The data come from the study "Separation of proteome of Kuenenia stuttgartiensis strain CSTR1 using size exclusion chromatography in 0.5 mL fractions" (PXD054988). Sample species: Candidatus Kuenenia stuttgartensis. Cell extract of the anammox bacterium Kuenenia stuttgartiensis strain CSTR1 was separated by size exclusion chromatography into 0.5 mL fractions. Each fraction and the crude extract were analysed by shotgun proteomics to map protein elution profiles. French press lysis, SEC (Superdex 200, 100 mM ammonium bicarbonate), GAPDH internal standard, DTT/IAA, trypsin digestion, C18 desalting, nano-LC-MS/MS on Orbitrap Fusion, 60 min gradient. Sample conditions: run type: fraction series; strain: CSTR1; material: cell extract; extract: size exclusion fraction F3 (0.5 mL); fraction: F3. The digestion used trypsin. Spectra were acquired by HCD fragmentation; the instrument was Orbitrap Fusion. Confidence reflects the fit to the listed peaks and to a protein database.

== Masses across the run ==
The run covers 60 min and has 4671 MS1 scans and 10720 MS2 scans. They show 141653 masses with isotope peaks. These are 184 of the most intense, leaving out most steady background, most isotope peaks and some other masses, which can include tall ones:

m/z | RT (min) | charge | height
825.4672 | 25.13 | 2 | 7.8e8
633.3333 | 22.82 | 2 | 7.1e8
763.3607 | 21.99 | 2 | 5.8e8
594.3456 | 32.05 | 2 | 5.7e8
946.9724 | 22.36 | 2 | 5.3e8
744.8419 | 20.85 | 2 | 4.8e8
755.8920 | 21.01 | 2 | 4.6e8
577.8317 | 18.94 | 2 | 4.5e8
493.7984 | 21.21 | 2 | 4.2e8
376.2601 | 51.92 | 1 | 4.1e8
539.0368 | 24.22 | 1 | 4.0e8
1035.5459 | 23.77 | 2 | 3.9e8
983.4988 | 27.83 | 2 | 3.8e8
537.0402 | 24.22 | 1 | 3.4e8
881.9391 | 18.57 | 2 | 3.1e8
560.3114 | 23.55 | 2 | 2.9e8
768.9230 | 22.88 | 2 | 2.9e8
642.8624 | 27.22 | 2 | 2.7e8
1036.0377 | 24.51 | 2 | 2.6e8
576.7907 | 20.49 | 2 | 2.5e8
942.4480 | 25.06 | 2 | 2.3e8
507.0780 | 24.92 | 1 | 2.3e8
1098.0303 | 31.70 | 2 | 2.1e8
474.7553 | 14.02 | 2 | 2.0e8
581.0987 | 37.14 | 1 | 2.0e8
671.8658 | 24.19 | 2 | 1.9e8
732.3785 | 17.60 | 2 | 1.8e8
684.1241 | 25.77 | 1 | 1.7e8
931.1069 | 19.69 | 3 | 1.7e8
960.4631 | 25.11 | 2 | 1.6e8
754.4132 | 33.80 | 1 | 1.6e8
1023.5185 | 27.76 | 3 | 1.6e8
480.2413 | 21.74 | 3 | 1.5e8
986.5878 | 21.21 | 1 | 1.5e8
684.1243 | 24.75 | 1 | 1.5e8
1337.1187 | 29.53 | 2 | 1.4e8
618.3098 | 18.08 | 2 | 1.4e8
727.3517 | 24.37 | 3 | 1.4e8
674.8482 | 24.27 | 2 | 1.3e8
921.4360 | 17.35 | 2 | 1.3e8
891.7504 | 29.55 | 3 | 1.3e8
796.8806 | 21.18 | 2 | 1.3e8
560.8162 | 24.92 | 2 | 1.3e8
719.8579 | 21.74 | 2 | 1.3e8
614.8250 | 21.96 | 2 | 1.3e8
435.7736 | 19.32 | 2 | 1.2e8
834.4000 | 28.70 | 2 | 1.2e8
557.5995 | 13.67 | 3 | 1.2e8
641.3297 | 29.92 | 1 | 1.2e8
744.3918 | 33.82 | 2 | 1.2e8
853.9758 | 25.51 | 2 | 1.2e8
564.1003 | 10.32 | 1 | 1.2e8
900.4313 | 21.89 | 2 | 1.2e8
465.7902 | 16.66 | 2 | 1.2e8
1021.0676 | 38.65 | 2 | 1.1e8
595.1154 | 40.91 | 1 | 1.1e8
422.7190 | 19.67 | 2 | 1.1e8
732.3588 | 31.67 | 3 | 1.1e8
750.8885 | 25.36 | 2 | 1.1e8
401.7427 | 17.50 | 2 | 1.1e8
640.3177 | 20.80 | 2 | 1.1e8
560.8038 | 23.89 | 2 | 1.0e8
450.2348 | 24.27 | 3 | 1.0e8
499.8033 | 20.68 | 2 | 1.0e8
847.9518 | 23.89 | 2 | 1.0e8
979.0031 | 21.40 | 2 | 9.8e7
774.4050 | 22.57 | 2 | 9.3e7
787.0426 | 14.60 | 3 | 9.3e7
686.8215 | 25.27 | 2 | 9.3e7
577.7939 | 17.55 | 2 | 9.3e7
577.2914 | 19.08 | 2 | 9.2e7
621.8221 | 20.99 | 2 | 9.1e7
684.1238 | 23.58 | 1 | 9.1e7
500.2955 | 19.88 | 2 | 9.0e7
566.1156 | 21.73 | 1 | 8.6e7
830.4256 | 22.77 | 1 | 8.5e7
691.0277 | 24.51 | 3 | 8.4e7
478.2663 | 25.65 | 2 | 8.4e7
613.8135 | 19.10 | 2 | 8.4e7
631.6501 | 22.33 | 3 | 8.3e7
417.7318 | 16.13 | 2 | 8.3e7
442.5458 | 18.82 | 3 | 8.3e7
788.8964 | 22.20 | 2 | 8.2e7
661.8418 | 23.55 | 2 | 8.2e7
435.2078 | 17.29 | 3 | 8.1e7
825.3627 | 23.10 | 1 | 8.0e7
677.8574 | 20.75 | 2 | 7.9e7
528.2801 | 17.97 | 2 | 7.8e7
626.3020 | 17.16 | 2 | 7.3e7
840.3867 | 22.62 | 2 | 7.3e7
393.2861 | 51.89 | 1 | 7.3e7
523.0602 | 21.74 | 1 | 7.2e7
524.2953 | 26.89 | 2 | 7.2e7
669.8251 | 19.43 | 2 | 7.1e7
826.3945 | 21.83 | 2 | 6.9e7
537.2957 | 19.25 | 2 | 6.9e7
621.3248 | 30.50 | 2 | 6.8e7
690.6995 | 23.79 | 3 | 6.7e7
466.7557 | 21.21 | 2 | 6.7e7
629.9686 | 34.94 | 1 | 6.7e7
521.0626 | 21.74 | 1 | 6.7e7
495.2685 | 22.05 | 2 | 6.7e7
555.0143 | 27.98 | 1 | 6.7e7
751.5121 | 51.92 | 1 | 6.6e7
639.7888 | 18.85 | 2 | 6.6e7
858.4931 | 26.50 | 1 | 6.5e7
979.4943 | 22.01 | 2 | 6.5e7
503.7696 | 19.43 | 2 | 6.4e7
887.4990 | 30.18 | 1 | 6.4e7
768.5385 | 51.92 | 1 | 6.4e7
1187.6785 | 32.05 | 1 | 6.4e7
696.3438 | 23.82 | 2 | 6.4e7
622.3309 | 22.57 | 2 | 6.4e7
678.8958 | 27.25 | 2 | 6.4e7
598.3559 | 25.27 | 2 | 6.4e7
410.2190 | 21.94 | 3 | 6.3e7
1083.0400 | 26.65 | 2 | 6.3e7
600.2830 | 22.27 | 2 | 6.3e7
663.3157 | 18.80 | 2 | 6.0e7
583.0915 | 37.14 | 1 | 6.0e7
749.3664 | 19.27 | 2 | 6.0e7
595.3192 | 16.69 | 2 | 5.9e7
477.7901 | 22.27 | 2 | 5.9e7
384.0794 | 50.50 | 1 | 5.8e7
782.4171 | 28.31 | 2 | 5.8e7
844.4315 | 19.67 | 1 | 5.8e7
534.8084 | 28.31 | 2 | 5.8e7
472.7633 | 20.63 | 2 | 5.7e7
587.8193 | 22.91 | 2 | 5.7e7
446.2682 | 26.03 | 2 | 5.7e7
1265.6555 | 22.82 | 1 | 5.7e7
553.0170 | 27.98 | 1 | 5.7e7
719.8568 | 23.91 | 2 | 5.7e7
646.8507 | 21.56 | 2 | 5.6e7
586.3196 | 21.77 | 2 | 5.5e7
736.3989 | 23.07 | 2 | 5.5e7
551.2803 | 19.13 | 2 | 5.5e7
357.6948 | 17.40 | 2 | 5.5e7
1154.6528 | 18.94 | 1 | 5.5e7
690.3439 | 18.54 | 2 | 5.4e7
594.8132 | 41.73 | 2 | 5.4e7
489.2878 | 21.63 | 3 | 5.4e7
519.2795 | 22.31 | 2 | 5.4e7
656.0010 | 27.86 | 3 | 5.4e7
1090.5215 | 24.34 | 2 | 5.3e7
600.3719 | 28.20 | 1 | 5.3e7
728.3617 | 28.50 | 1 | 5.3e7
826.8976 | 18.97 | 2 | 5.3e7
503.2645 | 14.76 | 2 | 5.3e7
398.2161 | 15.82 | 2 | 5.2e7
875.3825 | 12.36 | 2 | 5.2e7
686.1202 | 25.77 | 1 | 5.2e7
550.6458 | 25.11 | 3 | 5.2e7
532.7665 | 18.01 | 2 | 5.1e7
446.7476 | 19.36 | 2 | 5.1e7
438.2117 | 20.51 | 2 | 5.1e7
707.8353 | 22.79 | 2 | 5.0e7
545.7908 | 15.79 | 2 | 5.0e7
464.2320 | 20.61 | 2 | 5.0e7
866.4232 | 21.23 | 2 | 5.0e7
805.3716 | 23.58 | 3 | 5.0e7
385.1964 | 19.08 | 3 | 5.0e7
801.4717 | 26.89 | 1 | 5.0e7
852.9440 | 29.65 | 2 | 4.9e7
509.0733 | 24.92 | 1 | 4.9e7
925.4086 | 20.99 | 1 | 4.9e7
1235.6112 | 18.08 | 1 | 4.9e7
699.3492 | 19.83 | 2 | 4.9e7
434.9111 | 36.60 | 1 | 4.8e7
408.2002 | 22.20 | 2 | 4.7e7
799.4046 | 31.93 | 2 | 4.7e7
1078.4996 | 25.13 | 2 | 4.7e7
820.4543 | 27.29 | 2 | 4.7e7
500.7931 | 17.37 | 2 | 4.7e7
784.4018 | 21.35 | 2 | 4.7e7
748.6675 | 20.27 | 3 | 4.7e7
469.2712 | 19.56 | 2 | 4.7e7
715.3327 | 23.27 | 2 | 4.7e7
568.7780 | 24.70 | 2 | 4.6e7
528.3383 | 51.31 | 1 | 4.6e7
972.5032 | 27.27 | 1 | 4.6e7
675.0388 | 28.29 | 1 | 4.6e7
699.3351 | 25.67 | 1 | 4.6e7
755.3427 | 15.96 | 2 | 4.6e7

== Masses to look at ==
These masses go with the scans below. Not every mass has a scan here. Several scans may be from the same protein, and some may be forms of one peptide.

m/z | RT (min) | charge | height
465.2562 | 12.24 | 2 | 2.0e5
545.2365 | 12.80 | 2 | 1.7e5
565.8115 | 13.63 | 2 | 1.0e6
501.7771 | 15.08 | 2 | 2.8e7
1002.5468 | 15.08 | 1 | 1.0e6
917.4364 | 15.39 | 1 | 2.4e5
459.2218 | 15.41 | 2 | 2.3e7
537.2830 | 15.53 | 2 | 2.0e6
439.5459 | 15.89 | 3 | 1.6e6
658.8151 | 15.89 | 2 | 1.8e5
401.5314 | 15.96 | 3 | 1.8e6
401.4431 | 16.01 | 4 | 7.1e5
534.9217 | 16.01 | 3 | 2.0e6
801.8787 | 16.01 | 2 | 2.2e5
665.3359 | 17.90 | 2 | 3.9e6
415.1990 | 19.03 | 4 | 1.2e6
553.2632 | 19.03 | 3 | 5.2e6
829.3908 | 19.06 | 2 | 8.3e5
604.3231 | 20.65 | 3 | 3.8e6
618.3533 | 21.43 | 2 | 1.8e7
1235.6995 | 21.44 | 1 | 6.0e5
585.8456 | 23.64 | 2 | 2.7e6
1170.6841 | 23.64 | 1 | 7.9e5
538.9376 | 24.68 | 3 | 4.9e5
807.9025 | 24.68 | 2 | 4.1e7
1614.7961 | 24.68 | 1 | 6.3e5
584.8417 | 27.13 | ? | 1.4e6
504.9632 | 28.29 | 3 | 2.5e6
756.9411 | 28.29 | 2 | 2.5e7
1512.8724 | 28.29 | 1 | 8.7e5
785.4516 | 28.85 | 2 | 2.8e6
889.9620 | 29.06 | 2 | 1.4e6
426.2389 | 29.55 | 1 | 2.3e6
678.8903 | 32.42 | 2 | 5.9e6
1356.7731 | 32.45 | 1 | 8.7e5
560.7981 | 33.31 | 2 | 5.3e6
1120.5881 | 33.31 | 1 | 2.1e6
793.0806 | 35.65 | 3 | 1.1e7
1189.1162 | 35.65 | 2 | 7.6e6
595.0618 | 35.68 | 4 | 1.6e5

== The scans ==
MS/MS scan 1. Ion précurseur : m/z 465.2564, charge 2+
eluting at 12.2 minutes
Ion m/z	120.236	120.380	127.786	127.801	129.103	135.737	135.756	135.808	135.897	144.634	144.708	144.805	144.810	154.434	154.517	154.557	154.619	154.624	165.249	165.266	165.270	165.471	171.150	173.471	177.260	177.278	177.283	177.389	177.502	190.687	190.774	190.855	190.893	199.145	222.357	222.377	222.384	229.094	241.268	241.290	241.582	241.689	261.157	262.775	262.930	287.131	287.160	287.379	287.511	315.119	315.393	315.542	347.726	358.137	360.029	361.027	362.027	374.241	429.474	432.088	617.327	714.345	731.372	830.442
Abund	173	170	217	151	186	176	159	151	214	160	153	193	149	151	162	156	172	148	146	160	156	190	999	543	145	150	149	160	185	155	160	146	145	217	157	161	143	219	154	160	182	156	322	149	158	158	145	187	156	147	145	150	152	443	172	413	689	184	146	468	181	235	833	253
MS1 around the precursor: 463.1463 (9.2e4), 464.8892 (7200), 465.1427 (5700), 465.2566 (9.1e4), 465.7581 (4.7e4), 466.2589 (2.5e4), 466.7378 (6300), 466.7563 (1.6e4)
Assigned peaks:
y1-H2O: 129.103
a2: 171.150
b2: 199.145
y2: 261.157
int. NNE: 358.137
y3: 374.241
y5: 617.327
y6-NH3: 714.345
y6: 731.372
y7: 830.442
Candidates, best first:
1. VVNNEINK (prob. 98%)

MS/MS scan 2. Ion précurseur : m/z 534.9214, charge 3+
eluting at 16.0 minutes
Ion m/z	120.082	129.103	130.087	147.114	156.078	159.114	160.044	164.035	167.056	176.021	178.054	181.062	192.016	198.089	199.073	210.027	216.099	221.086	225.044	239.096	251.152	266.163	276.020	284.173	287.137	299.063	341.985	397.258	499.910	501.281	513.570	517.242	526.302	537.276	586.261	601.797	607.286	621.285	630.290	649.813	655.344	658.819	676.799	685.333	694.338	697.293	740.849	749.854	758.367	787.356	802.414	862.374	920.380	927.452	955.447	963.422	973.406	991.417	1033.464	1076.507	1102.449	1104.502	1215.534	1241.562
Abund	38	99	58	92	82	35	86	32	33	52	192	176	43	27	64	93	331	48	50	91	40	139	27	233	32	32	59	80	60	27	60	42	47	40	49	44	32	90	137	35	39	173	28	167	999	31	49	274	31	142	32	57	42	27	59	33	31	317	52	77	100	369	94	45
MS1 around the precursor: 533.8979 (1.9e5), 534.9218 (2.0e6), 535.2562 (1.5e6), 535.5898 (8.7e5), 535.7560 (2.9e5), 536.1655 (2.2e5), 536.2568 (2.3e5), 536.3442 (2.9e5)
Assigned peaks:
imm(F): 120.082
y1-H2O: 129.103
y1-NH3: 130.087
y1: 147.114
b2-H2O: 198.089
b2-NH3: 199.073
b2: 216.099
int. IH: 251.152
y2-H2O: 266.163
y2: 284.173
b3: 287.137
y3: 397.258
y4: 526.302
y8^2+: 537.276
y9^2+: 601.797
y10-H2O^2+: 649.813
y5: 655.344
y10^2+: 658.819
y11-H2O^2+: 685.333
y11^2+: 694.338
y12-NH3^2+: 749.854
y12^2+: 758.367
y6: 802.414
Candidates, best first:
1. SQANERDFEEIHK (prob. 99%)

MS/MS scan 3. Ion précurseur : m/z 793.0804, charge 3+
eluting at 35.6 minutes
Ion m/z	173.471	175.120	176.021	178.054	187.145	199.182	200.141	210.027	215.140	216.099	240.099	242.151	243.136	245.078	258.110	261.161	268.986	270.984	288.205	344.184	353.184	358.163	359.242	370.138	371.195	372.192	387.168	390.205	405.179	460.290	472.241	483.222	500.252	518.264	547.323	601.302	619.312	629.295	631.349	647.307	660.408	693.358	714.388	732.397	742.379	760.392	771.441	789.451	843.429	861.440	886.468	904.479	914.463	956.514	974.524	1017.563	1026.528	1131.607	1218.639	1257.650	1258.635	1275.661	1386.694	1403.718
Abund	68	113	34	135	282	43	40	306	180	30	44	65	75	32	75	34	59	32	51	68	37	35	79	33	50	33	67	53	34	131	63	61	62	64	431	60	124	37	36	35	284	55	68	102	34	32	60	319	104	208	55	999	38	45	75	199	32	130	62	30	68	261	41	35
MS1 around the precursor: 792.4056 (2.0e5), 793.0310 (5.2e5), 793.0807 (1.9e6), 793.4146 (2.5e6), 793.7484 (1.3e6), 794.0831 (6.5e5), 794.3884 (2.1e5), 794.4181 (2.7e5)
Assigned peaks:
y1: 175.120
a2: 187.145
b2: 215.140
int. EQ-H2O: 240.099
int. IQ: 242.151
int. LE: 243.136
int. DE: 245.078
int. EQ: 258.110
int. FL: 261.161
y2: 288.205
b3: 344.184
int. LEQ-H2O: 353.184
int. IDE: 358.163
y3: 359.242
int. LEQ: 371.195
int. GSNI: 372.192
int. EQF-H2O: 387.168
int. FLE: 390.205
int. EQF: 405.179
y4: 460.290
b4: 472.241
int. LEQF: 518.264
y5: 547.323
b5-H2O: 601.302
b5: 619.312
y6: 660.408
y13-H2O^2+: 693.358
b6-H2O: 714.388
b6: 732.397
y7-H2O: 771.441
y7: 789.451
b7-H2O: 843.429
b7: 861.440
y8-H2O: 886.468
y8: 904.479
b8-H2O: 956.514
b8: 974.524
y9: 1017.563
y10: 1131.607
y11: 1218.639
y12-H2O: 1257.650
y12-NH3: 1258.635
y12: 1275.661
y13-NH3: 1386.694
y13: 1403.718
Candidates, best first:
1. TLEQFLEIQGSNIDELSTAIR (prob. 99%)

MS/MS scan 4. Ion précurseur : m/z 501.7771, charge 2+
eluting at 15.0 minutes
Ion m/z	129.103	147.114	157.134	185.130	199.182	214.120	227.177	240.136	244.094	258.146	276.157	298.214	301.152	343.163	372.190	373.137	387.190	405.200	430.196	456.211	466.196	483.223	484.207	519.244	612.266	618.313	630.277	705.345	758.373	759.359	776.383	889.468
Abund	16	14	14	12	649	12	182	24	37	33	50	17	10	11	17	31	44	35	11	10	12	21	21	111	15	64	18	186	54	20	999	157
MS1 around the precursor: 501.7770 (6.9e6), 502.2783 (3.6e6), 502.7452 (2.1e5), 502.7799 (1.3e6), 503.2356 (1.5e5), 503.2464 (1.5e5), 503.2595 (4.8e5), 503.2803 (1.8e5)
Assigned peaks:
y1-H2O: 129.103
y1: 147.114
int. IA-CO: 157.134
int. IA: 185.130
a2: 199.182
int. VN: 214.120
b2: 227.177
int. NE: 244.094
y2-H2O: 258.146
y2: 276.157
b3: 298.214
int. SVN: 301.152
int. VNE: 343.163
int. ASVN: 372.190
int. NEE: 373.137
y3-H2O: 387.190
y3: 405.200
int. SVNE: 430.196
y4: 519.244
y5: 618.313
y6: 705.345
y7-H2O: 758.373
y7-NH3: 759.359
y7: 776.383
y8: 889.468
Candidates, best first:
1. IIASVNEEK (prob. 99%)

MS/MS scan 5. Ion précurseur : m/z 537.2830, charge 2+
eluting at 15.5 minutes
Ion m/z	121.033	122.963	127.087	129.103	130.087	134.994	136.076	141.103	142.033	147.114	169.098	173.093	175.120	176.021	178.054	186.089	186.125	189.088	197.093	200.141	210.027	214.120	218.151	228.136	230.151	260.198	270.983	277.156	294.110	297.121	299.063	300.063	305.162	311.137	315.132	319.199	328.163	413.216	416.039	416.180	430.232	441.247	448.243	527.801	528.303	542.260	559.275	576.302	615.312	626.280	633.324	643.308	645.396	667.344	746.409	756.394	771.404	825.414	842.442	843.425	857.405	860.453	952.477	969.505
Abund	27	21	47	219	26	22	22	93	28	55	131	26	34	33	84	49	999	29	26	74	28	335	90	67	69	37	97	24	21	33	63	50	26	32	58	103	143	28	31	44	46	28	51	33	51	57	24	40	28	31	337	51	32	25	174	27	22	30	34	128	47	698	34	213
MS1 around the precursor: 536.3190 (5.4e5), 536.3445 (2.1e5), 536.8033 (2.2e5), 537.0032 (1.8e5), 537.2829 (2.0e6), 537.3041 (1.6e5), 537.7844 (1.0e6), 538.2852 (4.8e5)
Assigned peaks:
int. GQ: 186.089
a2: 186.125
b2-NH3: 197.093
y2-H2O: 200.141
b2: 214.120
y2: 218.151
int. NL: 228.136
int. TK: 230.151
int. GQE-H2O: 297.121
b3-NH3: 311.137
int. GQE: 315.132
y3: 319.199
b3: 328.163
int. NLGQ: 413.216
int. GQET: 416.180
y4-H2O: 430.232
b4: 441.247
y4: 448.243
y5-NH3: 559.275
y5: 576.302
y6-H2O: 615.312
y6: 633.324
y7: 746.409
y8-H2O: 842.442
y8-NH3: 843.425
y8: 860.453
Candidates, best first:
1. NVNLGQETKA (prob. 99%)

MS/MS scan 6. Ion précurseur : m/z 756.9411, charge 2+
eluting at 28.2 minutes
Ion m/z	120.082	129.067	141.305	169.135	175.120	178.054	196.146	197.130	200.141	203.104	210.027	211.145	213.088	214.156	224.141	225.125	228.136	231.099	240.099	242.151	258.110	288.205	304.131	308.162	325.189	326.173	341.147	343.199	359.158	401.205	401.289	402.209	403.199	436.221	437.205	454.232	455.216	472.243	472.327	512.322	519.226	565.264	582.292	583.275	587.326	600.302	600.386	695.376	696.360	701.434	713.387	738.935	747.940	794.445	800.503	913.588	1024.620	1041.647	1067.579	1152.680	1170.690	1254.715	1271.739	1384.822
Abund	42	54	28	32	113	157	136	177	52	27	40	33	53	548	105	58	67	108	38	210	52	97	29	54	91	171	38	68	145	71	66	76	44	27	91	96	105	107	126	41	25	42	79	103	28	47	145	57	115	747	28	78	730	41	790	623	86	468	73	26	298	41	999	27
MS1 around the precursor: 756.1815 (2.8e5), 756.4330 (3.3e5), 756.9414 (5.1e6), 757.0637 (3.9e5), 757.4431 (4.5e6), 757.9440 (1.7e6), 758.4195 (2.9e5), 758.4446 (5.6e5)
Assigned peaks:
y1: 175.120
int. TE-CO: 203.104
int. TE-H2O: 213.088
a2: 214.156
b2-H2O: 224.141
b2-NH3: 225.125
int. TE: 231.099
int. EQ-H2O: 240.099
b2: 242.151
int. EQ: 258.110
y2: 288.205
b3-H2O: 325.189
b3-NH3: 326.173
int. TEQ-H2O: 341.147
b3: 343.199
int. TEQ: 359.158
y3: 401.289
b4-H2O: 454.232
b4-NH3: 455.216
b4: 472.243
y4: 472.327
y9-H2O^2+: 512.322
b5-H2O: 582.292
b5-NH3: 583.275
b5: 600.302
y5: 600.386
b6-H2O: 695.376
b6-NH3: 696.360
y6: 701.434
b6: 713.387
p-H2O^2+: 747.940
b7-H2O: 794.445
y7: 800.503
y8: 913.588
y9-NH3: 1024.620
y9: 1041.647
y10-H2O: 1152.680
y10: 1170.690
y11-NH3: 1254.715
y11: 1271.739
y12: 1384.822
Candidates, best first:
1. QITEQLVTQAILR (prob. 99%)

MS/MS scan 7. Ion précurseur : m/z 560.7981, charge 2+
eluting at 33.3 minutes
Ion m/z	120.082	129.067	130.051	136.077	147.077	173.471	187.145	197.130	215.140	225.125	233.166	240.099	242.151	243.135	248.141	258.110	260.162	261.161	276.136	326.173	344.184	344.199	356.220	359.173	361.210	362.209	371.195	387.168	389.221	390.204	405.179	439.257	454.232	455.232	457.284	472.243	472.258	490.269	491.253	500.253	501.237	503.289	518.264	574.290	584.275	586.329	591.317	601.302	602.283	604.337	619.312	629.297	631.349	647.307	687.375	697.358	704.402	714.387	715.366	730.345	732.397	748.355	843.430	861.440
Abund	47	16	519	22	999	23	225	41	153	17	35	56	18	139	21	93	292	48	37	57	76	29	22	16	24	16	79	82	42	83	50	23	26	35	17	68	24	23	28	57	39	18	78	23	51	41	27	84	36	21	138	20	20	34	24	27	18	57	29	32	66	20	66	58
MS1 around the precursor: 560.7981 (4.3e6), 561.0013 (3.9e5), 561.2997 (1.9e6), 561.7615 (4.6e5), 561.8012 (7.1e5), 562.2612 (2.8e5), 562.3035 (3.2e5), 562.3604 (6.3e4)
Relative to scan 3, the neutral mass is about 1256.64 Da lighter. The peaks in common include that scan's b2, b3, b4, b5, b6 and b7. Moved by the same mass: that scan's y13 to 147.077 (y1 here).
Assigned peaks:
imm(F): 120.082
y1-H2O: 129.067
y1-NH3: 130.051
y1: 147.077
a2: 187.145
b2-H2O: 197.130
b2: 215.140
int. FL-CO: 233.166
int. EQ-H2O: 240.099
y2-H2O: 242.151
y2-NH3: 243.135
int. QF-CO: 248.141
int. EQ: 258.110
y2: 260.162
int. FL: 261.161
int. QF: 276.136
b3-H2O: 326.173
b3: 344.184
int. LEI: 356.220
y3-H2O: 371.195
int. EQF-H2O: 387.168
int. QFL: 389.221
int. FLE: 390.204
int. EQF: 405.179
b4-H2O: 454.232
b4: 472.243
int. FLEI: 503.289
int. LEQF: 518.264
a5: 591.317
b5-H2O: 601.302
b5-NH3: 602.283
b5: 619.312
y5-H2O: 631.349
a6: 704.402
b6-H2O: 714.387
b6-NH3: 715.366
b6: 732.397
b7-H2O: 843.430
b7: 861.440
Candidates, best first:
1. TLEQFLEIQ (prob. 99%)

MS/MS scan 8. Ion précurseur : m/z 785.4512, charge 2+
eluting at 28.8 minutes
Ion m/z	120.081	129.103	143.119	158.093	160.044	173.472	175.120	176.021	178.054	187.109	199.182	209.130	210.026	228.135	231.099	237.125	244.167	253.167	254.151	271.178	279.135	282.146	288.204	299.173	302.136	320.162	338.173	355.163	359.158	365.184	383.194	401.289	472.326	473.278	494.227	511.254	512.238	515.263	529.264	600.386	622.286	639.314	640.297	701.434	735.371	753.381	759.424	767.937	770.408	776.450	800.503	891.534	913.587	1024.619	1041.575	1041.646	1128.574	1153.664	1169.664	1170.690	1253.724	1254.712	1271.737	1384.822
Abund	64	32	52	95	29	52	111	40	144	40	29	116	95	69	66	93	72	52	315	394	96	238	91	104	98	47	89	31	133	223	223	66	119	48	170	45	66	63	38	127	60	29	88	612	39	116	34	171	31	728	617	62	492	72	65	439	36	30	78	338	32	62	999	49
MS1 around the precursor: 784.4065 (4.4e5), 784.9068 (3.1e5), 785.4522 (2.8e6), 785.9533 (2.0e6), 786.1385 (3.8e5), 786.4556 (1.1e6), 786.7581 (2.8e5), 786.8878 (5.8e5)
Assigned peaks:
a1: 158.093
y1: 175.120
int. TE: 231.099
a2: 271.178
b2-NH3: 282.146
y2: 288.204
b2: 299.173
int. TEQ: 359.158
b3-NH3: 383.194
y3: 401.289
y4: 472.326
b4-H2O: 511.254
b4-NH3: 512.238
b4: 529.264
y5: 600.386
b5-H2O: 639.314
b5-NH3: 640.297
y6: 701.434
b6-NH3: 753.381
b6: 770.408
p-H2O^2+: 776.450
y7: 800.503
y8: 913.587
y9-NH3: 1024.619
y9: 1041.646
y10-NH3: 1153.664
y10: 1170.690
y11-H2O: 1253.724
y11-NH3: 1254.712
y11: 1271.737
y12: 1384.822
Candidates, best first:
1. (+57.02)-QITEQLVTQAILR (prob. 30%)
2. something unlisted (prob. 70%)

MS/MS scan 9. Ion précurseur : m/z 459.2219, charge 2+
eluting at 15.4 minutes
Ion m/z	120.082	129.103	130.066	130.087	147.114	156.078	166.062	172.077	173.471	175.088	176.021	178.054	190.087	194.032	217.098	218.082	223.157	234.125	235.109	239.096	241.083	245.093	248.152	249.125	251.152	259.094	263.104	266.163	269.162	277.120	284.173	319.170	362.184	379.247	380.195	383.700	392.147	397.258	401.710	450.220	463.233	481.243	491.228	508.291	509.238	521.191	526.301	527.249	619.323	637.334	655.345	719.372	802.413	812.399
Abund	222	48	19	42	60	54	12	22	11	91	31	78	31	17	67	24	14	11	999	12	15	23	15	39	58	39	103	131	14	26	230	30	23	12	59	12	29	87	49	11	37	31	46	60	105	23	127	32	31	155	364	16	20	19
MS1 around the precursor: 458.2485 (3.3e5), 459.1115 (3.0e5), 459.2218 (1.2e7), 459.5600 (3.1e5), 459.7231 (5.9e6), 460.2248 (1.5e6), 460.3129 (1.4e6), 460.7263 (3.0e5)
Against scan 2, this peptide measures about 685.31 Da lighter. Shared peaks include scan 2's y1, y2, y3, y4, y5 and y6.
Assigned peaks:
imm(F): 120.082
y1-H2O: 129.103
y1-NH3: 130.087
y1: 147.114
int. IH-CO: 223.157
a2: 235.109
int. EE-H2O: 241.083
b2-H2O: 245.093
int. FE-CO: 249.125
int. IH: 251.152
int. EE: 259.094
b2: 263.104
y2-H2O: 266.163
int. FE: 277.120
y2: 284.173
y5-H2O^2+: 319.170
int. EIH-H2O: 362.184
y3-H2O: 379.247
int. EIH: 380.195
b3: 392.147
y3: 397.258
y6^2+: 401.710
p-H2O^2+: 450.220
y4-H2O: 508.291
int. EEIH: 509.238
b4: 521.191
y4: 526.301
y5-H2O: 637.334
y5: 655.345
y6: 802.413
Candidates, best first:
1. DFEEIHK (prob. 99%)

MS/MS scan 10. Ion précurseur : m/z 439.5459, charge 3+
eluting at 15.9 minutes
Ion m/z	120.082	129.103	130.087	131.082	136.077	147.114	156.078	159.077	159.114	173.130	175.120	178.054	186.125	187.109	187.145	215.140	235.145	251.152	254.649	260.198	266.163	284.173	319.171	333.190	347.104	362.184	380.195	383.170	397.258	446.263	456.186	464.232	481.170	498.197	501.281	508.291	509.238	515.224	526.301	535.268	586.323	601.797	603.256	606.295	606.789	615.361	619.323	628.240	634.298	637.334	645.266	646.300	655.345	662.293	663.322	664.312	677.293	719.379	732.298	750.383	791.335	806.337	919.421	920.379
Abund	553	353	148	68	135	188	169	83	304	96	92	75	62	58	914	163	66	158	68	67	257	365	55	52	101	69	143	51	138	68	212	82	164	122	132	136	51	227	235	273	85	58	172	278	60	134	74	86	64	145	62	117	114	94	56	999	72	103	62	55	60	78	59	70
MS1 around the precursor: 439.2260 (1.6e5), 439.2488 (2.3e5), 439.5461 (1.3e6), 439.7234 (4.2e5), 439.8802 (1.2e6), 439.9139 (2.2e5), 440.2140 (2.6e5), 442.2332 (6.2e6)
Compared with scan 2, the neutral mass is about 286.13 Da lighter. Shared peaks include scan 2's y1, y2, y3, y4, y5 and y9^2+.
Assigned peaks:
imm(F): 120.082
y1-H2O: 129.103
y1-NH3: 130.087
y1: 147.114
y4-H2O^2+: 254.649
y2-H2O: 266.163
y2: 284.173
y5-H2O^2+: 319.171
int. EIH-H2O: 362.184
int. EIH: 380.195
b3-NH3: 383.170
y3: 397.258
b4-NH3: 498.197
y4-H2O: 508.291
int. EEIH: 509.238
b4: 515.224
y4: 526.301
y9^2+: 601.797
a5: 634.298
y5-H2O: 637.334
b5-NH3: 645.266
y5: 655.345
b5: 662.293
b6: 791.335
b7: 920.379
Candidates, best first:
1. NERDFEEIHK (prob. 99%)

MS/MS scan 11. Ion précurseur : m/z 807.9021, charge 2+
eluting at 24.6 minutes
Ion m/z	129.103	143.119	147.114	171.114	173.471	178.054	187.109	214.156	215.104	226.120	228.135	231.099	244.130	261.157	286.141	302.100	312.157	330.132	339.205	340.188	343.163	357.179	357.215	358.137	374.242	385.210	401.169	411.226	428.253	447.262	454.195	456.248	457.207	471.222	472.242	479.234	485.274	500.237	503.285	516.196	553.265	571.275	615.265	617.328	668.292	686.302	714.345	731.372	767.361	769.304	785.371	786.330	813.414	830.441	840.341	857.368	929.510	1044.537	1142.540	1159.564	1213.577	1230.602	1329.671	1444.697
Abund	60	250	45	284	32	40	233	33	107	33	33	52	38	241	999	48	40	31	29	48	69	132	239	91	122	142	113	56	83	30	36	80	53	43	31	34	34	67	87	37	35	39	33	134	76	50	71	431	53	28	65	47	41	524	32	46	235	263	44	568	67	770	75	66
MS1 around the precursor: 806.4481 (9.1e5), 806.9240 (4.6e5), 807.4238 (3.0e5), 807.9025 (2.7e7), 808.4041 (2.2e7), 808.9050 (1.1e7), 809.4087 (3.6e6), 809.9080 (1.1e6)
Compared with scan 1, this peptide measures about 685.29 Da heavier. Shared peaks include scan 1's y2, y3, y5, y6 and y7.
Assigned peaks:
y1-H2O: 129.103
a2: 143.119
y1: 147.114
b2: 171.114
int. DV-CO: 187.109
int. DV: 215.104
int. IN: 228.135
y2-NH3: 244.130
y2: 261.157
b3: 286.141
int. ADD: 302.100
int. DDV: 330.132
int. NEI: 357.179
y3-NH3: 357.215
int. NNE: 358.137
y3: 374.242
b4: 385.210
int. DVAD: 401.169
a5: 428.253
b5: 456.248
int. VNNE: 457.207
int. NNEI: 471.222
y4-H2O: 485.274
y4: 503.285
b6-H2O: 553.265
b6: 571.275
y5: 617.328
b7-H2O: 668.292
b7: 686.302
y6-NH3: 714.345
y6: 731.372
b8-H2O: 767.361
b8: 785.371
y7-NH3: 813.414
y7: 830.441
y8: 929.510
y9: 1044.537
y10-NH3: 1142.540
y10: 1159.564
y11-NH3: 1213.577
y11: 1230.602
y12: 1329.671
y13: 1444.697
Candidates, best first:
1. GLDVADDVVNNEINK (prob. 99%)

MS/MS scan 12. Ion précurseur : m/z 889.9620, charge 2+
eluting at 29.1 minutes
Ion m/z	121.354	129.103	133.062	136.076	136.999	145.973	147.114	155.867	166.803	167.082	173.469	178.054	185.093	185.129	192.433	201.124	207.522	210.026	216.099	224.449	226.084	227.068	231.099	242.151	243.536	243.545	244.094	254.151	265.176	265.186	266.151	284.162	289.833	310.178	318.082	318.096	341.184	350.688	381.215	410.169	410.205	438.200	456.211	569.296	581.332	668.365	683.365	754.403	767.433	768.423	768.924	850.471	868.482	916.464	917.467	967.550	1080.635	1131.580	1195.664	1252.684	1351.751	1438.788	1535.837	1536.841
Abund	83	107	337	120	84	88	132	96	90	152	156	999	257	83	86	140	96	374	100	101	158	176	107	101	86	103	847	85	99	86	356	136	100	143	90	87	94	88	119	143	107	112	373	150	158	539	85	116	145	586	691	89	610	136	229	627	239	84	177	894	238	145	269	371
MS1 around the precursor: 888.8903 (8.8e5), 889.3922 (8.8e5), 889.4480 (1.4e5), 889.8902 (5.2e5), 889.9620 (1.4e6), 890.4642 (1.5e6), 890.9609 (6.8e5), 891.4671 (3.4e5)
Assigned peaks:
y1-H2O: 129.103
imm(Y): 136.076
y1: 147.114
int. PS-H2O: 167.082
int. PS: 185.093
int. VT: 201.124
a2: 216.099
b2-H2O: 226.084
b2-NH3: 227.068
b2: 244.094
int. PSV-H2O: 266.151
int. PSV: 284.162
y2: 310.178
int. PSVG: 341.184
b4-H2O: 410.169
int. PSVGD: 456.211
int. PSVGDI: 569.296
y5: 581.332
y6: 668.365
y7: 767.433
y15^2+: 768.423
y15^2+ M+1: 768.924
y8-H2O: 850.471
y8: 868.482
y9: 967.550
y10: 1080.635
y11: 1195.664
y12: 1252.684
y13: 1351.751
y14: 1438.788
y15: 1535.837
y15 M+1: 1536.841
Candidates, best first:
1. DQPSVGDIVTVSGTLYK (prob. 99%)

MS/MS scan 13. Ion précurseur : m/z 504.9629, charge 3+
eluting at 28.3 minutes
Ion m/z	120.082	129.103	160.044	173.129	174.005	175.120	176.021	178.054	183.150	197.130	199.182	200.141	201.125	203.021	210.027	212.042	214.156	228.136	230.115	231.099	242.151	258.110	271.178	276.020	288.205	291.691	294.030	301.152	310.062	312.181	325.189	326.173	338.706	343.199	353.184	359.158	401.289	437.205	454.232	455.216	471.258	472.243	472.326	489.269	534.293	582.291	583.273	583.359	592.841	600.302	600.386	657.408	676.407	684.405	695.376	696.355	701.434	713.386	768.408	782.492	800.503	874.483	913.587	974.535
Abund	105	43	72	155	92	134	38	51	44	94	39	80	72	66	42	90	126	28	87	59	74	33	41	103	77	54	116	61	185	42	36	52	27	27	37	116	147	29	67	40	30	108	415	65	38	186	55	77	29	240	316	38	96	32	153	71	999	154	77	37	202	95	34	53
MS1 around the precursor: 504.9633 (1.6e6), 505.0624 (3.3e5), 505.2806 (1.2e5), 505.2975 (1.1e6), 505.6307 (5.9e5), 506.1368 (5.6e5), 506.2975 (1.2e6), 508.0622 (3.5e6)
The same neutral mass as scan 6, at another charge and at about the same time. Recurring here: that scan's y1, y2, y3, y4, y5, y6, y7 and y8.
Assigned peaks:
int. VT-CO: 173.129
y1: 175.120
int. VT: 201.125
a2: 214.156
int. TQ: 230.115
int. TE: 231.099
b2: 242.151
int. EQ: 258.110
y2-NH3: 271.178
y2: 288.205
int. TQA: 301.152
b3-H2O: 325.189
b3-NH3: 326.173
b3: 343.199
int. TEQ: 359.158
y3: 401.289
b4-H2O: 454.232
b4-NH3: 455.216
b4: 472.243
y4: 472.326
b5-H2O: 582.291
b5-NH3: 583.273
y5-NH3: 583.359
b5: 600.302
y5: 600.386
y6-NH3: 684.405
b6-H2O: 695.376
b6-NH3: 696.355
y6: 701.434
b6: 713.386
y7-H2O: 782.492
y7: 800.503
y8: 913.587
Candidates, best first:
1. QITEQLVTQAILR (prob. 99%)

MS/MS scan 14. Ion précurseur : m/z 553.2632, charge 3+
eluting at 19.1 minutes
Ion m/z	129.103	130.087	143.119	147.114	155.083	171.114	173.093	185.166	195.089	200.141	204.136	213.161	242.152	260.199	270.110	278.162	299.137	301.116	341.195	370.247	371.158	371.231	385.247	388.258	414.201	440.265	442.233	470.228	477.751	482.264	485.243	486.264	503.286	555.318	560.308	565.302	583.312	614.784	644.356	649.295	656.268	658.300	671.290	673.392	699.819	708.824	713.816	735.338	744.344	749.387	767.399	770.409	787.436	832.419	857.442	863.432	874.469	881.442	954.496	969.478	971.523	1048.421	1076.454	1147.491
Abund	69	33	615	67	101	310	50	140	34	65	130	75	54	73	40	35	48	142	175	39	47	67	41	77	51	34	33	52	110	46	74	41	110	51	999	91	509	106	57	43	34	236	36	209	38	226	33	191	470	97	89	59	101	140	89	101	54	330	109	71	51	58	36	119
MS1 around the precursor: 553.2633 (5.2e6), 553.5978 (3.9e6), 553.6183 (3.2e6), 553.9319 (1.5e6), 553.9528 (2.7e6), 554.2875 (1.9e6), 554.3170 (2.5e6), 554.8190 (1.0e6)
Assigned peaks:
y1-H2O: 129.103
y1-NH3: 130.087
a2: 143.119
y1: 147.114
b2: 171.114
y2: 204.136
b3: 242.152
y3: 341.195
y4: 440.265
y9^2+: 485.243
y12^2+: 614.784
y6: 644.356
y13-H2O^2+: 649.295
y13^2+: 658.300
y14-H2O^2+: 699.819
y14^2+: 708.824
y15-H2O^2+: 735.338
y15^2+: 744.344
y8: 832.419
y9: 969.478
Candidates, best first:
1. AVATSGSDHGMGFVHGK (prob. 99%)

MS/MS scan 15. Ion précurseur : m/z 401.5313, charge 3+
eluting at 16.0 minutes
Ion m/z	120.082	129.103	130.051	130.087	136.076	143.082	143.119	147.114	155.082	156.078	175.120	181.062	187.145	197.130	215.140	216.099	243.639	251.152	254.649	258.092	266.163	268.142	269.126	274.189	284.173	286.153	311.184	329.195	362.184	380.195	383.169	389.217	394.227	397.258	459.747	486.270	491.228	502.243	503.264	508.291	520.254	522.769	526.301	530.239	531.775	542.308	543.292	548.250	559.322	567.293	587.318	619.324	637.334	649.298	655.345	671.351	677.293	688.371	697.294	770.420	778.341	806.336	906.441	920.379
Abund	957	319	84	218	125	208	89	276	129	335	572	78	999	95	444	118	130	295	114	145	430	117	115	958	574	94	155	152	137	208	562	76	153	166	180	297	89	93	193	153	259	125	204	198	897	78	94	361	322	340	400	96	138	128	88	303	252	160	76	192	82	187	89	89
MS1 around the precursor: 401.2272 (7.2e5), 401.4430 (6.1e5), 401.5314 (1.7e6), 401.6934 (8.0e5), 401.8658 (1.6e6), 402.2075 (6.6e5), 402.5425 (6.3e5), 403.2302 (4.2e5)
Against scan 10, this peptide measures about 114.04 Da lighter. Recurring here: scan 10's y1, y2, y3, y4 and y5. Moved by the same mass: scan 10's b5 to 548.250 (b4 here), b6 to 677.293 (b5 here), b7 to 806.336 (b6 here).
Assigned peaks:
imm(F): 120.082
y1-H2O: 129.103
y1-NH3: 130.087
y1: 147.114
y4-H2O^2+: 254.649
y2-H2O: 266.163
b2-H2O: 268.142
b2-NH3: 269.126
y2: 284.173
b2: 286.153
int. EIH-H2O: 362.184
int. EIH: 380.195
b3-H2O: 383.169
y3: 397.258
y4-H2O: 508.291
a4: 520.254
y4: 526.301
b4-H2O: 530.239
b4: 548.250
y5-H2O: 637.334
a5: 649.298
y5: 655.345
b5: 677.293
a6: 778.341
b6: 806.336
Candidates, best first:
1. ERDFEEIHK (prob. 99%)

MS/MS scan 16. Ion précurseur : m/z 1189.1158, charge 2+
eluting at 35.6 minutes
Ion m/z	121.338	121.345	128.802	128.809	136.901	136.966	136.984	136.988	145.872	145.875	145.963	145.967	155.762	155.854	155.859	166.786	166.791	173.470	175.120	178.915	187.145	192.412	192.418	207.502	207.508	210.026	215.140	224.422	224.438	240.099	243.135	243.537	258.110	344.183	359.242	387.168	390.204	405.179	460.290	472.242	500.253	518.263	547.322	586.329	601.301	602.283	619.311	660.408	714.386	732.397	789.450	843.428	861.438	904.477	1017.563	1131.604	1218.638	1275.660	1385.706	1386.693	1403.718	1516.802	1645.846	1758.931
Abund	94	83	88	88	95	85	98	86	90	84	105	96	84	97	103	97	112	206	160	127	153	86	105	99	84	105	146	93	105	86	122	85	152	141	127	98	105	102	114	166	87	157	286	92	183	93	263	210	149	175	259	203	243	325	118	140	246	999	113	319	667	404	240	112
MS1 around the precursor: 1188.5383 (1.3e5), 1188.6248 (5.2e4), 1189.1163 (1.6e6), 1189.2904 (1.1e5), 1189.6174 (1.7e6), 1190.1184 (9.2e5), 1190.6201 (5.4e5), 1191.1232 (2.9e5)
The same neutral mass as scan 3, at another charge and at about the same time. The peaks in common include that scan's y6, y7, y8, y9, y10, y11, y12 and y13.
Assigned peaks:
y1: 175.120
a2: 187.145
b2: 215.140
int. EQ-H2O: 240.099
int. LE: 243.135
int. EQ: 258.110
b3: 344.183
y3: 359.242
int. EQF-H2O: 387.168
int. FLE: 390.204
int. EQF: 405.179
y4: 460.290
b4: 472.242
int. LEQF: 518.263
y5: 547.322
b5-H2O: 601.301
b5-NH3: 602.283
b5: 619.311
y6: 660.408
b6-H2O: 714.386
b6: 732.397
y7: 789.450
b7-H2O: 843.428
b7: 861.438
y8: 904.477
y9: 1017.563
y10: 1131.604
y11: 1218.638
y12: 1275.660
y13-H2O: 1385.706
y13-NH3: 1386.693
y13: 1403.718
y14: 1516.802
y15: 1645.846
y16: 1758.931
Candidates, best first:
1. TLEQFLEIQGSNIDELSTAIR (prob. 99%)

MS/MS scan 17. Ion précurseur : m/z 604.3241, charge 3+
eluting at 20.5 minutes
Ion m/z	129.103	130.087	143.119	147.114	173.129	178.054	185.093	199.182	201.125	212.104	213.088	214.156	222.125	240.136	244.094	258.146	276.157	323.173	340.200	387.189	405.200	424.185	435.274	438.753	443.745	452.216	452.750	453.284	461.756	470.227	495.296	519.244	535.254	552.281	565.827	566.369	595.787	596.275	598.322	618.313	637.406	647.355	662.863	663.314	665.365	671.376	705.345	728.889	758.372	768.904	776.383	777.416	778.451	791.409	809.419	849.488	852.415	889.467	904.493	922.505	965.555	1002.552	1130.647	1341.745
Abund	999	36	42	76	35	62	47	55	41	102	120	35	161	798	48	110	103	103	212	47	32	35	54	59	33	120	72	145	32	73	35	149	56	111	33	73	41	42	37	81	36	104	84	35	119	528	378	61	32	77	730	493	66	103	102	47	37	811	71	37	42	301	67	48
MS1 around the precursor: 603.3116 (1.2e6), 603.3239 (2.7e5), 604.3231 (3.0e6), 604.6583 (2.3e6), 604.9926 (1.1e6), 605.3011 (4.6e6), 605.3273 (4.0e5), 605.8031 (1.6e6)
Relative to scan 4, this peptide measures about 808.41 Da heavier. The peaks in common include scan 4's y1, y2, y3, y4, y5, y6, y7 and y8.
Assigned peaks:
y1-H2O: 129.103
y1-NH3: 130.087
y1: 147.114
int. PD-CO: 185.093
int. PN: 212.104
int. PD: 213.088
b2-H2O: 240.136
int. NE: 244.094
b2: 258.146
y2: 276.157
int. PNK: 340.200
y3-H2O: 387.189
y3: 405.200
int. PDPN: 424.185
b4-H2O: 452.216
b8-H2O^2+: 452.750
int. PNKI: 453.284
b8^2+: 461.756
b4: 470.227
y4: 519.244
int. PDPNK: 552.281
y10^2+: 565.827
int. PNKII: 566.369
p-H2O^3+: 598.322
y5: 618.313
int. PNKIIA: 637.406
y12-NH3^2+: 662.863
b6-H2O: 663.314
int. PDPNKI: 665.365
y12^2+: 671.376
y6: 705.345
y13^2+: 728.889
y7-H2O: 758.372
y14-NH3^2+: 768.904
y7: 776.383
y14^2+: 777.416
b7-H2O: 791.409
b7: 809.419
y8: 889.467
b8-H2O: 904.493
b8: 922.505
y9: 1002.552
y10: 1130.647
y12: 1341.745
Candidates, best first:
1. EKPDPNKIIASVNEEK (prob. 99%)

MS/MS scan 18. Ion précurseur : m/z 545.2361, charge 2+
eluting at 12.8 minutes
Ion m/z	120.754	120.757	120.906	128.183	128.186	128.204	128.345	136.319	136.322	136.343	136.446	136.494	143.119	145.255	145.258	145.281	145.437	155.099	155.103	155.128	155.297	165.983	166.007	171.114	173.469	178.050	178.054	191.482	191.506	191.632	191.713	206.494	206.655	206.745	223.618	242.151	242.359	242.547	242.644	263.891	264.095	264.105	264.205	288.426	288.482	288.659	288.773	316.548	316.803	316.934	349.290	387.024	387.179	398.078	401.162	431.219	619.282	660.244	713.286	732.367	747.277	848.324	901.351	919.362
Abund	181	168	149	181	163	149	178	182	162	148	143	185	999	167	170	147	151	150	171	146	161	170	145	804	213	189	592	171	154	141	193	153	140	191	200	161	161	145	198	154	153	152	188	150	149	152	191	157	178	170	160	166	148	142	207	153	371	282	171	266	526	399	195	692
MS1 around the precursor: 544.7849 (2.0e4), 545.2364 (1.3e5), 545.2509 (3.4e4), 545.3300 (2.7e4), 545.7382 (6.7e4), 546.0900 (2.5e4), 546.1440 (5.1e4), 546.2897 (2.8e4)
Compared with scan 14, this peptide measures about 568.31 Da lighter. The peaks in common include that scan's b2 and b3. Shifted by that mass: scan 14's y8 to 264.105 (y3 here), y9 to 401.162 (y4 here).
Assigned peaks:
a2: 143.119
b2: 171.114
b3: 242.151
y3: 264.105
y4: 401.162
y7: 660.244
y8: 747.277
y9: 848.324
y10-H2O: 901.351
y10: 919.362
Candidates, best first:
1. AVATSGSDHGMG (prob. 99%)

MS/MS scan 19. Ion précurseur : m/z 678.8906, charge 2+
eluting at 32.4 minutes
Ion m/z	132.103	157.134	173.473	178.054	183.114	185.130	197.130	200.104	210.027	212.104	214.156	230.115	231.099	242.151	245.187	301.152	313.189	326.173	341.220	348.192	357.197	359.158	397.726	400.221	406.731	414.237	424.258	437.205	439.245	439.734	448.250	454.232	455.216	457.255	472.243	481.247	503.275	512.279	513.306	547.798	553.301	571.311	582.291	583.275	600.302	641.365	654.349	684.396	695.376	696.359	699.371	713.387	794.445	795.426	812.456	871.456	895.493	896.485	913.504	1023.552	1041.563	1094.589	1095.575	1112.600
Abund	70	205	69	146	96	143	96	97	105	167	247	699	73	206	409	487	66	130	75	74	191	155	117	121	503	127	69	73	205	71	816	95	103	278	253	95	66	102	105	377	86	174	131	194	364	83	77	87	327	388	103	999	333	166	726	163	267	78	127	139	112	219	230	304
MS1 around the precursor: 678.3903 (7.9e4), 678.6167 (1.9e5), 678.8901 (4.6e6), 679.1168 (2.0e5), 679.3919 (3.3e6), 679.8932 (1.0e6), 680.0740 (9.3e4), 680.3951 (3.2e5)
Against scan 13, the neutral mass is about 156.10 Da lighter. Shared peaks include scan 13's b2, b4, b5 and b6. Moved by the same mass: that scan's y2 to 132.103 (y1 here), y3 to 245.187 (y2 here).
Assigned peaks:
y1: 132.103
int. AI-CO: 157.134
int. AI: 185.130
int. QA: 200.104
int. TQ-H2O: 212.104
a2: 214.156
int. TQ: 230.115
int. TE: 231.099
b2: 242.151
y2: 245.187
int. TQA: 301.152
int. QAI: 313.189
b3-NH3: 326.173
int. QLV: 341.220
int. TEQ: 359.158
int. VTQA: 400.221
int. TQAI: 414.237
b4-H2O: 454.232
b4-NH3: 455.216
b4: 472.243
b5-H2O: 582.291
b5-NH3: 583.275
b5: 600.302
b6-H2O: 695.376
b6-NH3: 696.359
b6: 713.387
b7-H2O: 794.445
b7-NH3: 795.426
b7: 812.456
b8-H2O: 895.493
b8-NH3: 896.485
b8: 913.504
b9-H2O: 1023.552
b9: 1041.563
b10-H2O: 1094.589
b10-NH3: 1095.575
b10: 1112.600
Candidates, best first:
1. QITEQLVTQAIL (prob. 99%)

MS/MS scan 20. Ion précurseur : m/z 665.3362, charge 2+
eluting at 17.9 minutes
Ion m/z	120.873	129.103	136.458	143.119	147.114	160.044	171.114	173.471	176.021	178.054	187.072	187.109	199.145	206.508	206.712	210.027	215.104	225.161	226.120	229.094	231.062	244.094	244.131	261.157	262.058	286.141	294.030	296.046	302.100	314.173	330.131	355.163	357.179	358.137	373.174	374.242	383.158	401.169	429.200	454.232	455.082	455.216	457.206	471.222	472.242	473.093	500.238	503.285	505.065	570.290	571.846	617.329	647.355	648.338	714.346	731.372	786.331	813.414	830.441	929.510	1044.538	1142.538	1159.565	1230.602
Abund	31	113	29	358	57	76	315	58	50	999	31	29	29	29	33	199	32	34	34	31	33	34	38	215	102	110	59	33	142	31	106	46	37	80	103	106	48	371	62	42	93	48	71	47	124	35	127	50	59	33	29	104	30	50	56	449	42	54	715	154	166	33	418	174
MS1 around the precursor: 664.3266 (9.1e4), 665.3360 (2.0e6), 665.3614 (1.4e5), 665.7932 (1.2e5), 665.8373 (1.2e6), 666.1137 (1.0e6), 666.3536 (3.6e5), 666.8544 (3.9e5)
Against scan 11, the neutral mass is about 285.13 Da lighter. Shared peaks include that scan's y4, y5, y6, y7, y8, y9, y10 and y11. Shifted by that mass: that scan's b5 to 171.114 (b2 here), b6 to 286.141 (b3 here), b7 to 401.169 (b4 here), b8 to 500.238 (b5 here).
Assigned peaks:
y1-H2O: 129.103
a2: 143.119
y1: 147.114
b2: 171.114
int. AD: 187.072
int. DV-CO: 187.109
int. VV: 199.145
int. DV: 215.104
int. NN: 229.094
int. DD: 231.062
int. NE: 244.094
y2-NH3: 244.131
y2: 261.157
b3: 286.141
int. ADD: 302.100
int. DVV: 314.173
int. DDV: 330.131
int. NEI: 357.179
int. NNE: 358.137
a4: 373.174
y3: 374.242
b4-H2O: 383.158
b4: 401.169
int. DDVV: 429.200
int. VNNE: 457.206
int. NNEI: 471.222
a5: 472.242
b5: 500.238
y4: 503.285
y5: 617.329
y6-NH3: 714.346
y6: 731.372
y7-NH3: 813.414
y7: 830.441
y8: 929.510
y9: 1044.538
y10-NH3: 1142.538
y10: 1159.565
y11: 1230.602
Candidates, best first:
1. VADDVVNNEINK (prob. 99%)

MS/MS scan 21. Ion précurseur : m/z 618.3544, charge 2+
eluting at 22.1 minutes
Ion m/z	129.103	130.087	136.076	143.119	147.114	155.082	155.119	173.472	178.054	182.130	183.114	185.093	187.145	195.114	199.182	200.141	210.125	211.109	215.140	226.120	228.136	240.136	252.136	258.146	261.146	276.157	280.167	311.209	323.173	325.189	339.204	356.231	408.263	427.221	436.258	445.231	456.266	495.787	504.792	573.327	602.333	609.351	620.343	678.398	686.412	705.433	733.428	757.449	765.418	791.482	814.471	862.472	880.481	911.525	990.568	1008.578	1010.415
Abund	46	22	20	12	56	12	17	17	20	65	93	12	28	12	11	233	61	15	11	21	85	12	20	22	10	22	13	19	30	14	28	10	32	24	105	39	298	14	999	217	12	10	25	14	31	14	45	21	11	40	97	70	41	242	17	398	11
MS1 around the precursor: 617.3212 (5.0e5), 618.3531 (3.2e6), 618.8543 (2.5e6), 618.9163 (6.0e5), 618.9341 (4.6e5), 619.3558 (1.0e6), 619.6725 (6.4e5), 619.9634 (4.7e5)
Assigned peaks:
y1-H2O: 129.103
y1-NH3: 130.087
y1: 147.114
int. PG: 155.082
int. PS: 185.093
int. PP: 195.114
a2: 200.141
b2-H2O: 210.125
b2-NH3: 211.109
int. PGA: 226.120
b2: 228.136
int. PPG: 252.136
y2-H2O: 258.146
y2: 276.157
int. PPGA: 323.173
b3: 325.189
int. PGAI: 339.204
int. PSLE: 427.221
int. PPGAI: 436.258
y9^2+: 456.266
y10-H2O^2+: 495.787
y10^2+: 504.792
y5: 573.327
p-H2O^2+: 609.351
y6: 686.412
y7: 757.449
y8: 814.471
y9: 911.525
y10-H2O: 990.568
y10: 1008.578
Candidates, best first:
1. QVPPGAIPSLEK (prob. 99%)

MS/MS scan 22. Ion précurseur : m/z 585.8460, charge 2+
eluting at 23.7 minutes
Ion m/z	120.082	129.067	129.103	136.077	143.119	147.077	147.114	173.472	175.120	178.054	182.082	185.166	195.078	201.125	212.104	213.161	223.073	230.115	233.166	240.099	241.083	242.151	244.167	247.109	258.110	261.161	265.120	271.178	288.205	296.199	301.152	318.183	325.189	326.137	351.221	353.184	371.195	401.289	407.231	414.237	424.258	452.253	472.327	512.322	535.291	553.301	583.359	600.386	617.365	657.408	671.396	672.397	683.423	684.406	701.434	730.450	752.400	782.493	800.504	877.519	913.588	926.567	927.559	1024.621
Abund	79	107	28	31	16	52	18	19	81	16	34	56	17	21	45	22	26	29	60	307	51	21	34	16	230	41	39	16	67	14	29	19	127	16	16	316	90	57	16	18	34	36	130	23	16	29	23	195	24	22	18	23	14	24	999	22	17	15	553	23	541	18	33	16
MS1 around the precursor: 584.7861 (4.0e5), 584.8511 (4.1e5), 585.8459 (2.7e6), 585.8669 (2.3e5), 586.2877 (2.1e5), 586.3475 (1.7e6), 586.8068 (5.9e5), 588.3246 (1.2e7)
Against scan 13, this peptide measures about 342.19 Da lighter. The peaks in common include that scan's y1, y2, y3, y4, y5, y6, y7 and y8. Shifted by that mass: that scan's b5 to 258.110 (b2 here), b6 to 371.195 (b3 here).
Assigned peaks:
y1: 175.120
int. LV-CO: 185.166
int. VT: 201.125
int. LV: 213.161
a2: 230.115
b2-H2O: 240.099
b2-NH3: 241.083
int. QL: 242.151
b2: 258.110
y2-NH3: 271.178
y2: 288.205
int. TQA: 301.152
y6^2+: 351.221
b3-H2O: 353.184
b3: 371.195
y3: 401.289
int. TQAI: 414.237
b4-H2O: 452.253
y4: 472.327
y9-H2O^2+: 512.322
b5-H2O: 553.301
y5-NH3: 583.359
y5: 600.386
y6-H2O: 683.423
y6-NH3: 684.406
y6: 701.434
b7-H2O: 752.400
y7-H2O: 782.493
y7: 800.504
y8: 913.588
y9-NH3: 1024.621
Candidates, best first:
1. EQLVTQAILR (prob. 99%)

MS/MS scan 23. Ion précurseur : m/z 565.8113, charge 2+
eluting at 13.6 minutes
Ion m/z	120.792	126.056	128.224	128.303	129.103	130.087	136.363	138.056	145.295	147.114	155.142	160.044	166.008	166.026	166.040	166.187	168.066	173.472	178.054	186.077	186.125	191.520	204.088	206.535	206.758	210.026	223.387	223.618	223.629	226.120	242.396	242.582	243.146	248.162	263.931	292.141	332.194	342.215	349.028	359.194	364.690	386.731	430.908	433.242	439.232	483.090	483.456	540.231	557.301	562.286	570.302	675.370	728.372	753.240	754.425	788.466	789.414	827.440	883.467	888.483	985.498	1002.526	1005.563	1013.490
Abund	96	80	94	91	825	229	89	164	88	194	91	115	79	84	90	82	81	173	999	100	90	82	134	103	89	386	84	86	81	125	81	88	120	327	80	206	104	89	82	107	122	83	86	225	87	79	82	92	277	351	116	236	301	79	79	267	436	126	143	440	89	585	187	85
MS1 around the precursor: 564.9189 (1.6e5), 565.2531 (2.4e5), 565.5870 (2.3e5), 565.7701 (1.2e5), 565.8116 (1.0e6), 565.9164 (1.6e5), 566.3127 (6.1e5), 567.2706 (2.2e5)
Assigned peaks:
y1-H2O: 129.103
y1-NH3: 130.087
y1: 147.114
b2-NH3: 226.120
b2: 243.146
y2: 248.162
b3: 342.215
y3-H2O: 359.194
b4-NH3: 439.232
p-NH3^2+: 557.301
y5: 562.286
y6: 675.370
b7: 754.425
y7: 789.414
b8: 883.467
y8: 888.483
y9-NH3: 985.498
y9: 1002.526
Candidates, best first:
1. KNVNLGQETK (prob. 99%)

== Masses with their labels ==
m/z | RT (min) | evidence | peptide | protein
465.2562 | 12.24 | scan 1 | VVNNEINK | PpiC domain-containing protein (Q1Q1H0)
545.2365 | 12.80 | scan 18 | AVATSGSDHGMG | PpiC domain-containing protein (Q1Q1H0)
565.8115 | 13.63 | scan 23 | KNVNLGQETK | PpiC domain-containing protein (Q1Q1H0)
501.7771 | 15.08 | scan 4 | IIASVNEEK | PpiC domain-containing protein (Q1Q1H0)
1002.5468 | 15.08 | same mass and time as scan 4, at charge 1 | IIASVNEEK | PpiC domain-containing protein (Q1Q1H0)
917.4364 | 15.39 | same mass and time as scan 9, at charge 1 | DFEEIHK | PpiC domain-containing protein (Q1Q1H0)
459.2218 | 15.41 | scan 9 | DFEEIHK | PpiC domain-containing protein (Q1Q1H0)
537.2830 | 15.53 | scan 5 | NVNLGQETKA | PpiC domain-containing protein (Q1Q1H0)
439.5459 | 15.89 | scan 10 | NERDFEEIHK | PpiC domain-containing protein (Q1Q1H0)
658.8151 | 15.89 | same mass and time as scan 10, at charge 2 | NERDFEEIHK | PpiC domain-containing protein (Q1Q1H0)
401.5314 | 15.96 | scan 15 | ERDFEEIHK | PpiC domain-containing protein (Q1Q1H0)
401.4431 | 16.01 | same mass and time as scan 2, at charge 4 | SQANERDFEEIHK | PpiC domain-containing protein (Q1Q1H0)
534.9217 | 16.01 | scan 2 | SQANERDFEEIHK | PpiC domain-containing protein (Q1Q1H0)
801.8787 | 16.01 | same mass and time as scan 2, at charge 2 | SQANERDFEEIHK | PpiC domain-containing protein (Q1Q1H0)
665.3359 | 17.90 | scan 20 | VADDVVNNEINK | PpiC domain-containing protein (Q1Q1H0)
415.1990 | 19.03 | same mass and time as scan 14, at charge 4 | AVATSGSDHGMGFVHGK | PpiC domain-containing protein (Q1Q1H0)
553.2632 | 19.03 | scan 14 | AVATSGSDHGMGFVHGK | PpiC domain-containing protein (Q1Q1H0)
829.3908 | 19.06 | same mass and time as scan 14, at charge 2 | AVATSGSDHGMGFVHGK | PpiC domain-containing protein (Q1Q1H0)
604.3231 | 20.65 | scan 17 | EKPDPNKIIASVNEEK | PpiC domain-containing protein (Q1Q1H0)
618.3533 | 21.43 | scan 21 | QVPPGAIPSLEK | PpiC domain-containing protein (Q1Q1H0)
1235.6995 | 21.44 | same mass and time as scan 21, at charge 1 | QVPPGAIPSLEK | PpiC domain-containing protein (Q1Q1H0)
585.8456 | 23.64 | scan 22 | EQLVTQAILR | PpiC domain-containing protein (Q1Q1H0)
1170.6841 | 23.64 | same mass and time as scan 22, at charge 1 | EQLVTQAILR | PpiC domain-containing protein (Q1Q1H0)
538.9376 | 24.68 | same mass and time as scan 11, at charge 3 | GLDVADDVVNNEINK | PpiC domain-containing protein (Q1Q1H0)
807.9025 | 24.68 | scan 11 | GLDVADDVVNNEINK | PpiC domain-containing protein (Q1Q1H0)
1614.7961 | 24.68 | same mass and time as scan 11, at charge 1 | GLDVADDVVNNEINK | PpiC domain-containing protein (Q1Q1H0)
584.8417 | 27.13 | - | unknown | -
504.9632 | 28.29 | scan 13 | QITEQLVTQAILR | PpiC domain-containing protein (Q1Q1H0)
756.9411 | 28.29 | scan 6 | QITEQLVTQAILR | PpiC domain-containing protein (Q1Q1H0)
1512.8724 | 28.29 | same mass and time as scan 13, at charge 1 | QITEQLVTQAILR | PpiC domain-containing protein (Q1Q1H0)
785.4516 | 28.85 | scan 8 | (+57.02)-QITEQLVTQAILR (only a guess) | PpiC domain-containing protein (Q1Q1H0), if the peptide is right
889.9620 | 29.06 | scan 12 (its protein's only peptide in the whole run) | DQPSVGDIVTVSGTLYK | Exported protein (Q1Q637) (rests on one peptide)
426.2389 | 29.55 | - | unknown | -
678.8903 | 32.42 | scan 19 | QITEQLVTQAIL | PpiC domain-containing protein (Q1Q1H0)
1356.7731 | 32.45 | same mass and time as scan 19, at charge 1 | QITEQLVTQAIL | PpiC domain-containing protein (Q1Q1H0)
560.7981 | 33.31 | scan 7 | TLEQFLEIQ | PpiC domain-containing protein (Q1Q1H0)
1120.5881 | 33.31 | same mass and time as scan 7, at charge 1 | TLEQFLEIQ | PpiC domain-containing protein (Q1Q1H0)
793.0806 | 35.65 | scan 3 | TLEQFLEIQGSNIDELSTAIR | PpiC domain-containing protein (Q1Q1H0)
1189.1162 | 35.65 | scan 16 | TLEQFLEIQGSNIDELSTAIR | PpiC domain-containing protein (Q1Q1H0)
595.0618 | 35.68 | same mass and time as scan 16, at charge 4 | TLEQFLEIQGSNIDELSTAIR | PpiC domain-containing protein (Q1Q1H0)

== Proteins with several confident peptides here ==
- Scans 1, 2, 3, 4, 5, 6, 7, 9, 10, 11, 13, 14, 15, 16, 17, 18, 19, 20, 21, 22 and 23: 19 peptides of PpiC domain-containing protein (kuste3099, Q1Q1H0, Kuenenia stuttgartiensis). These scans cover residues 97-135, 137-152, 168-192, 199-213 and 228-248 of its 424 residues. Scan 8 may belong here too.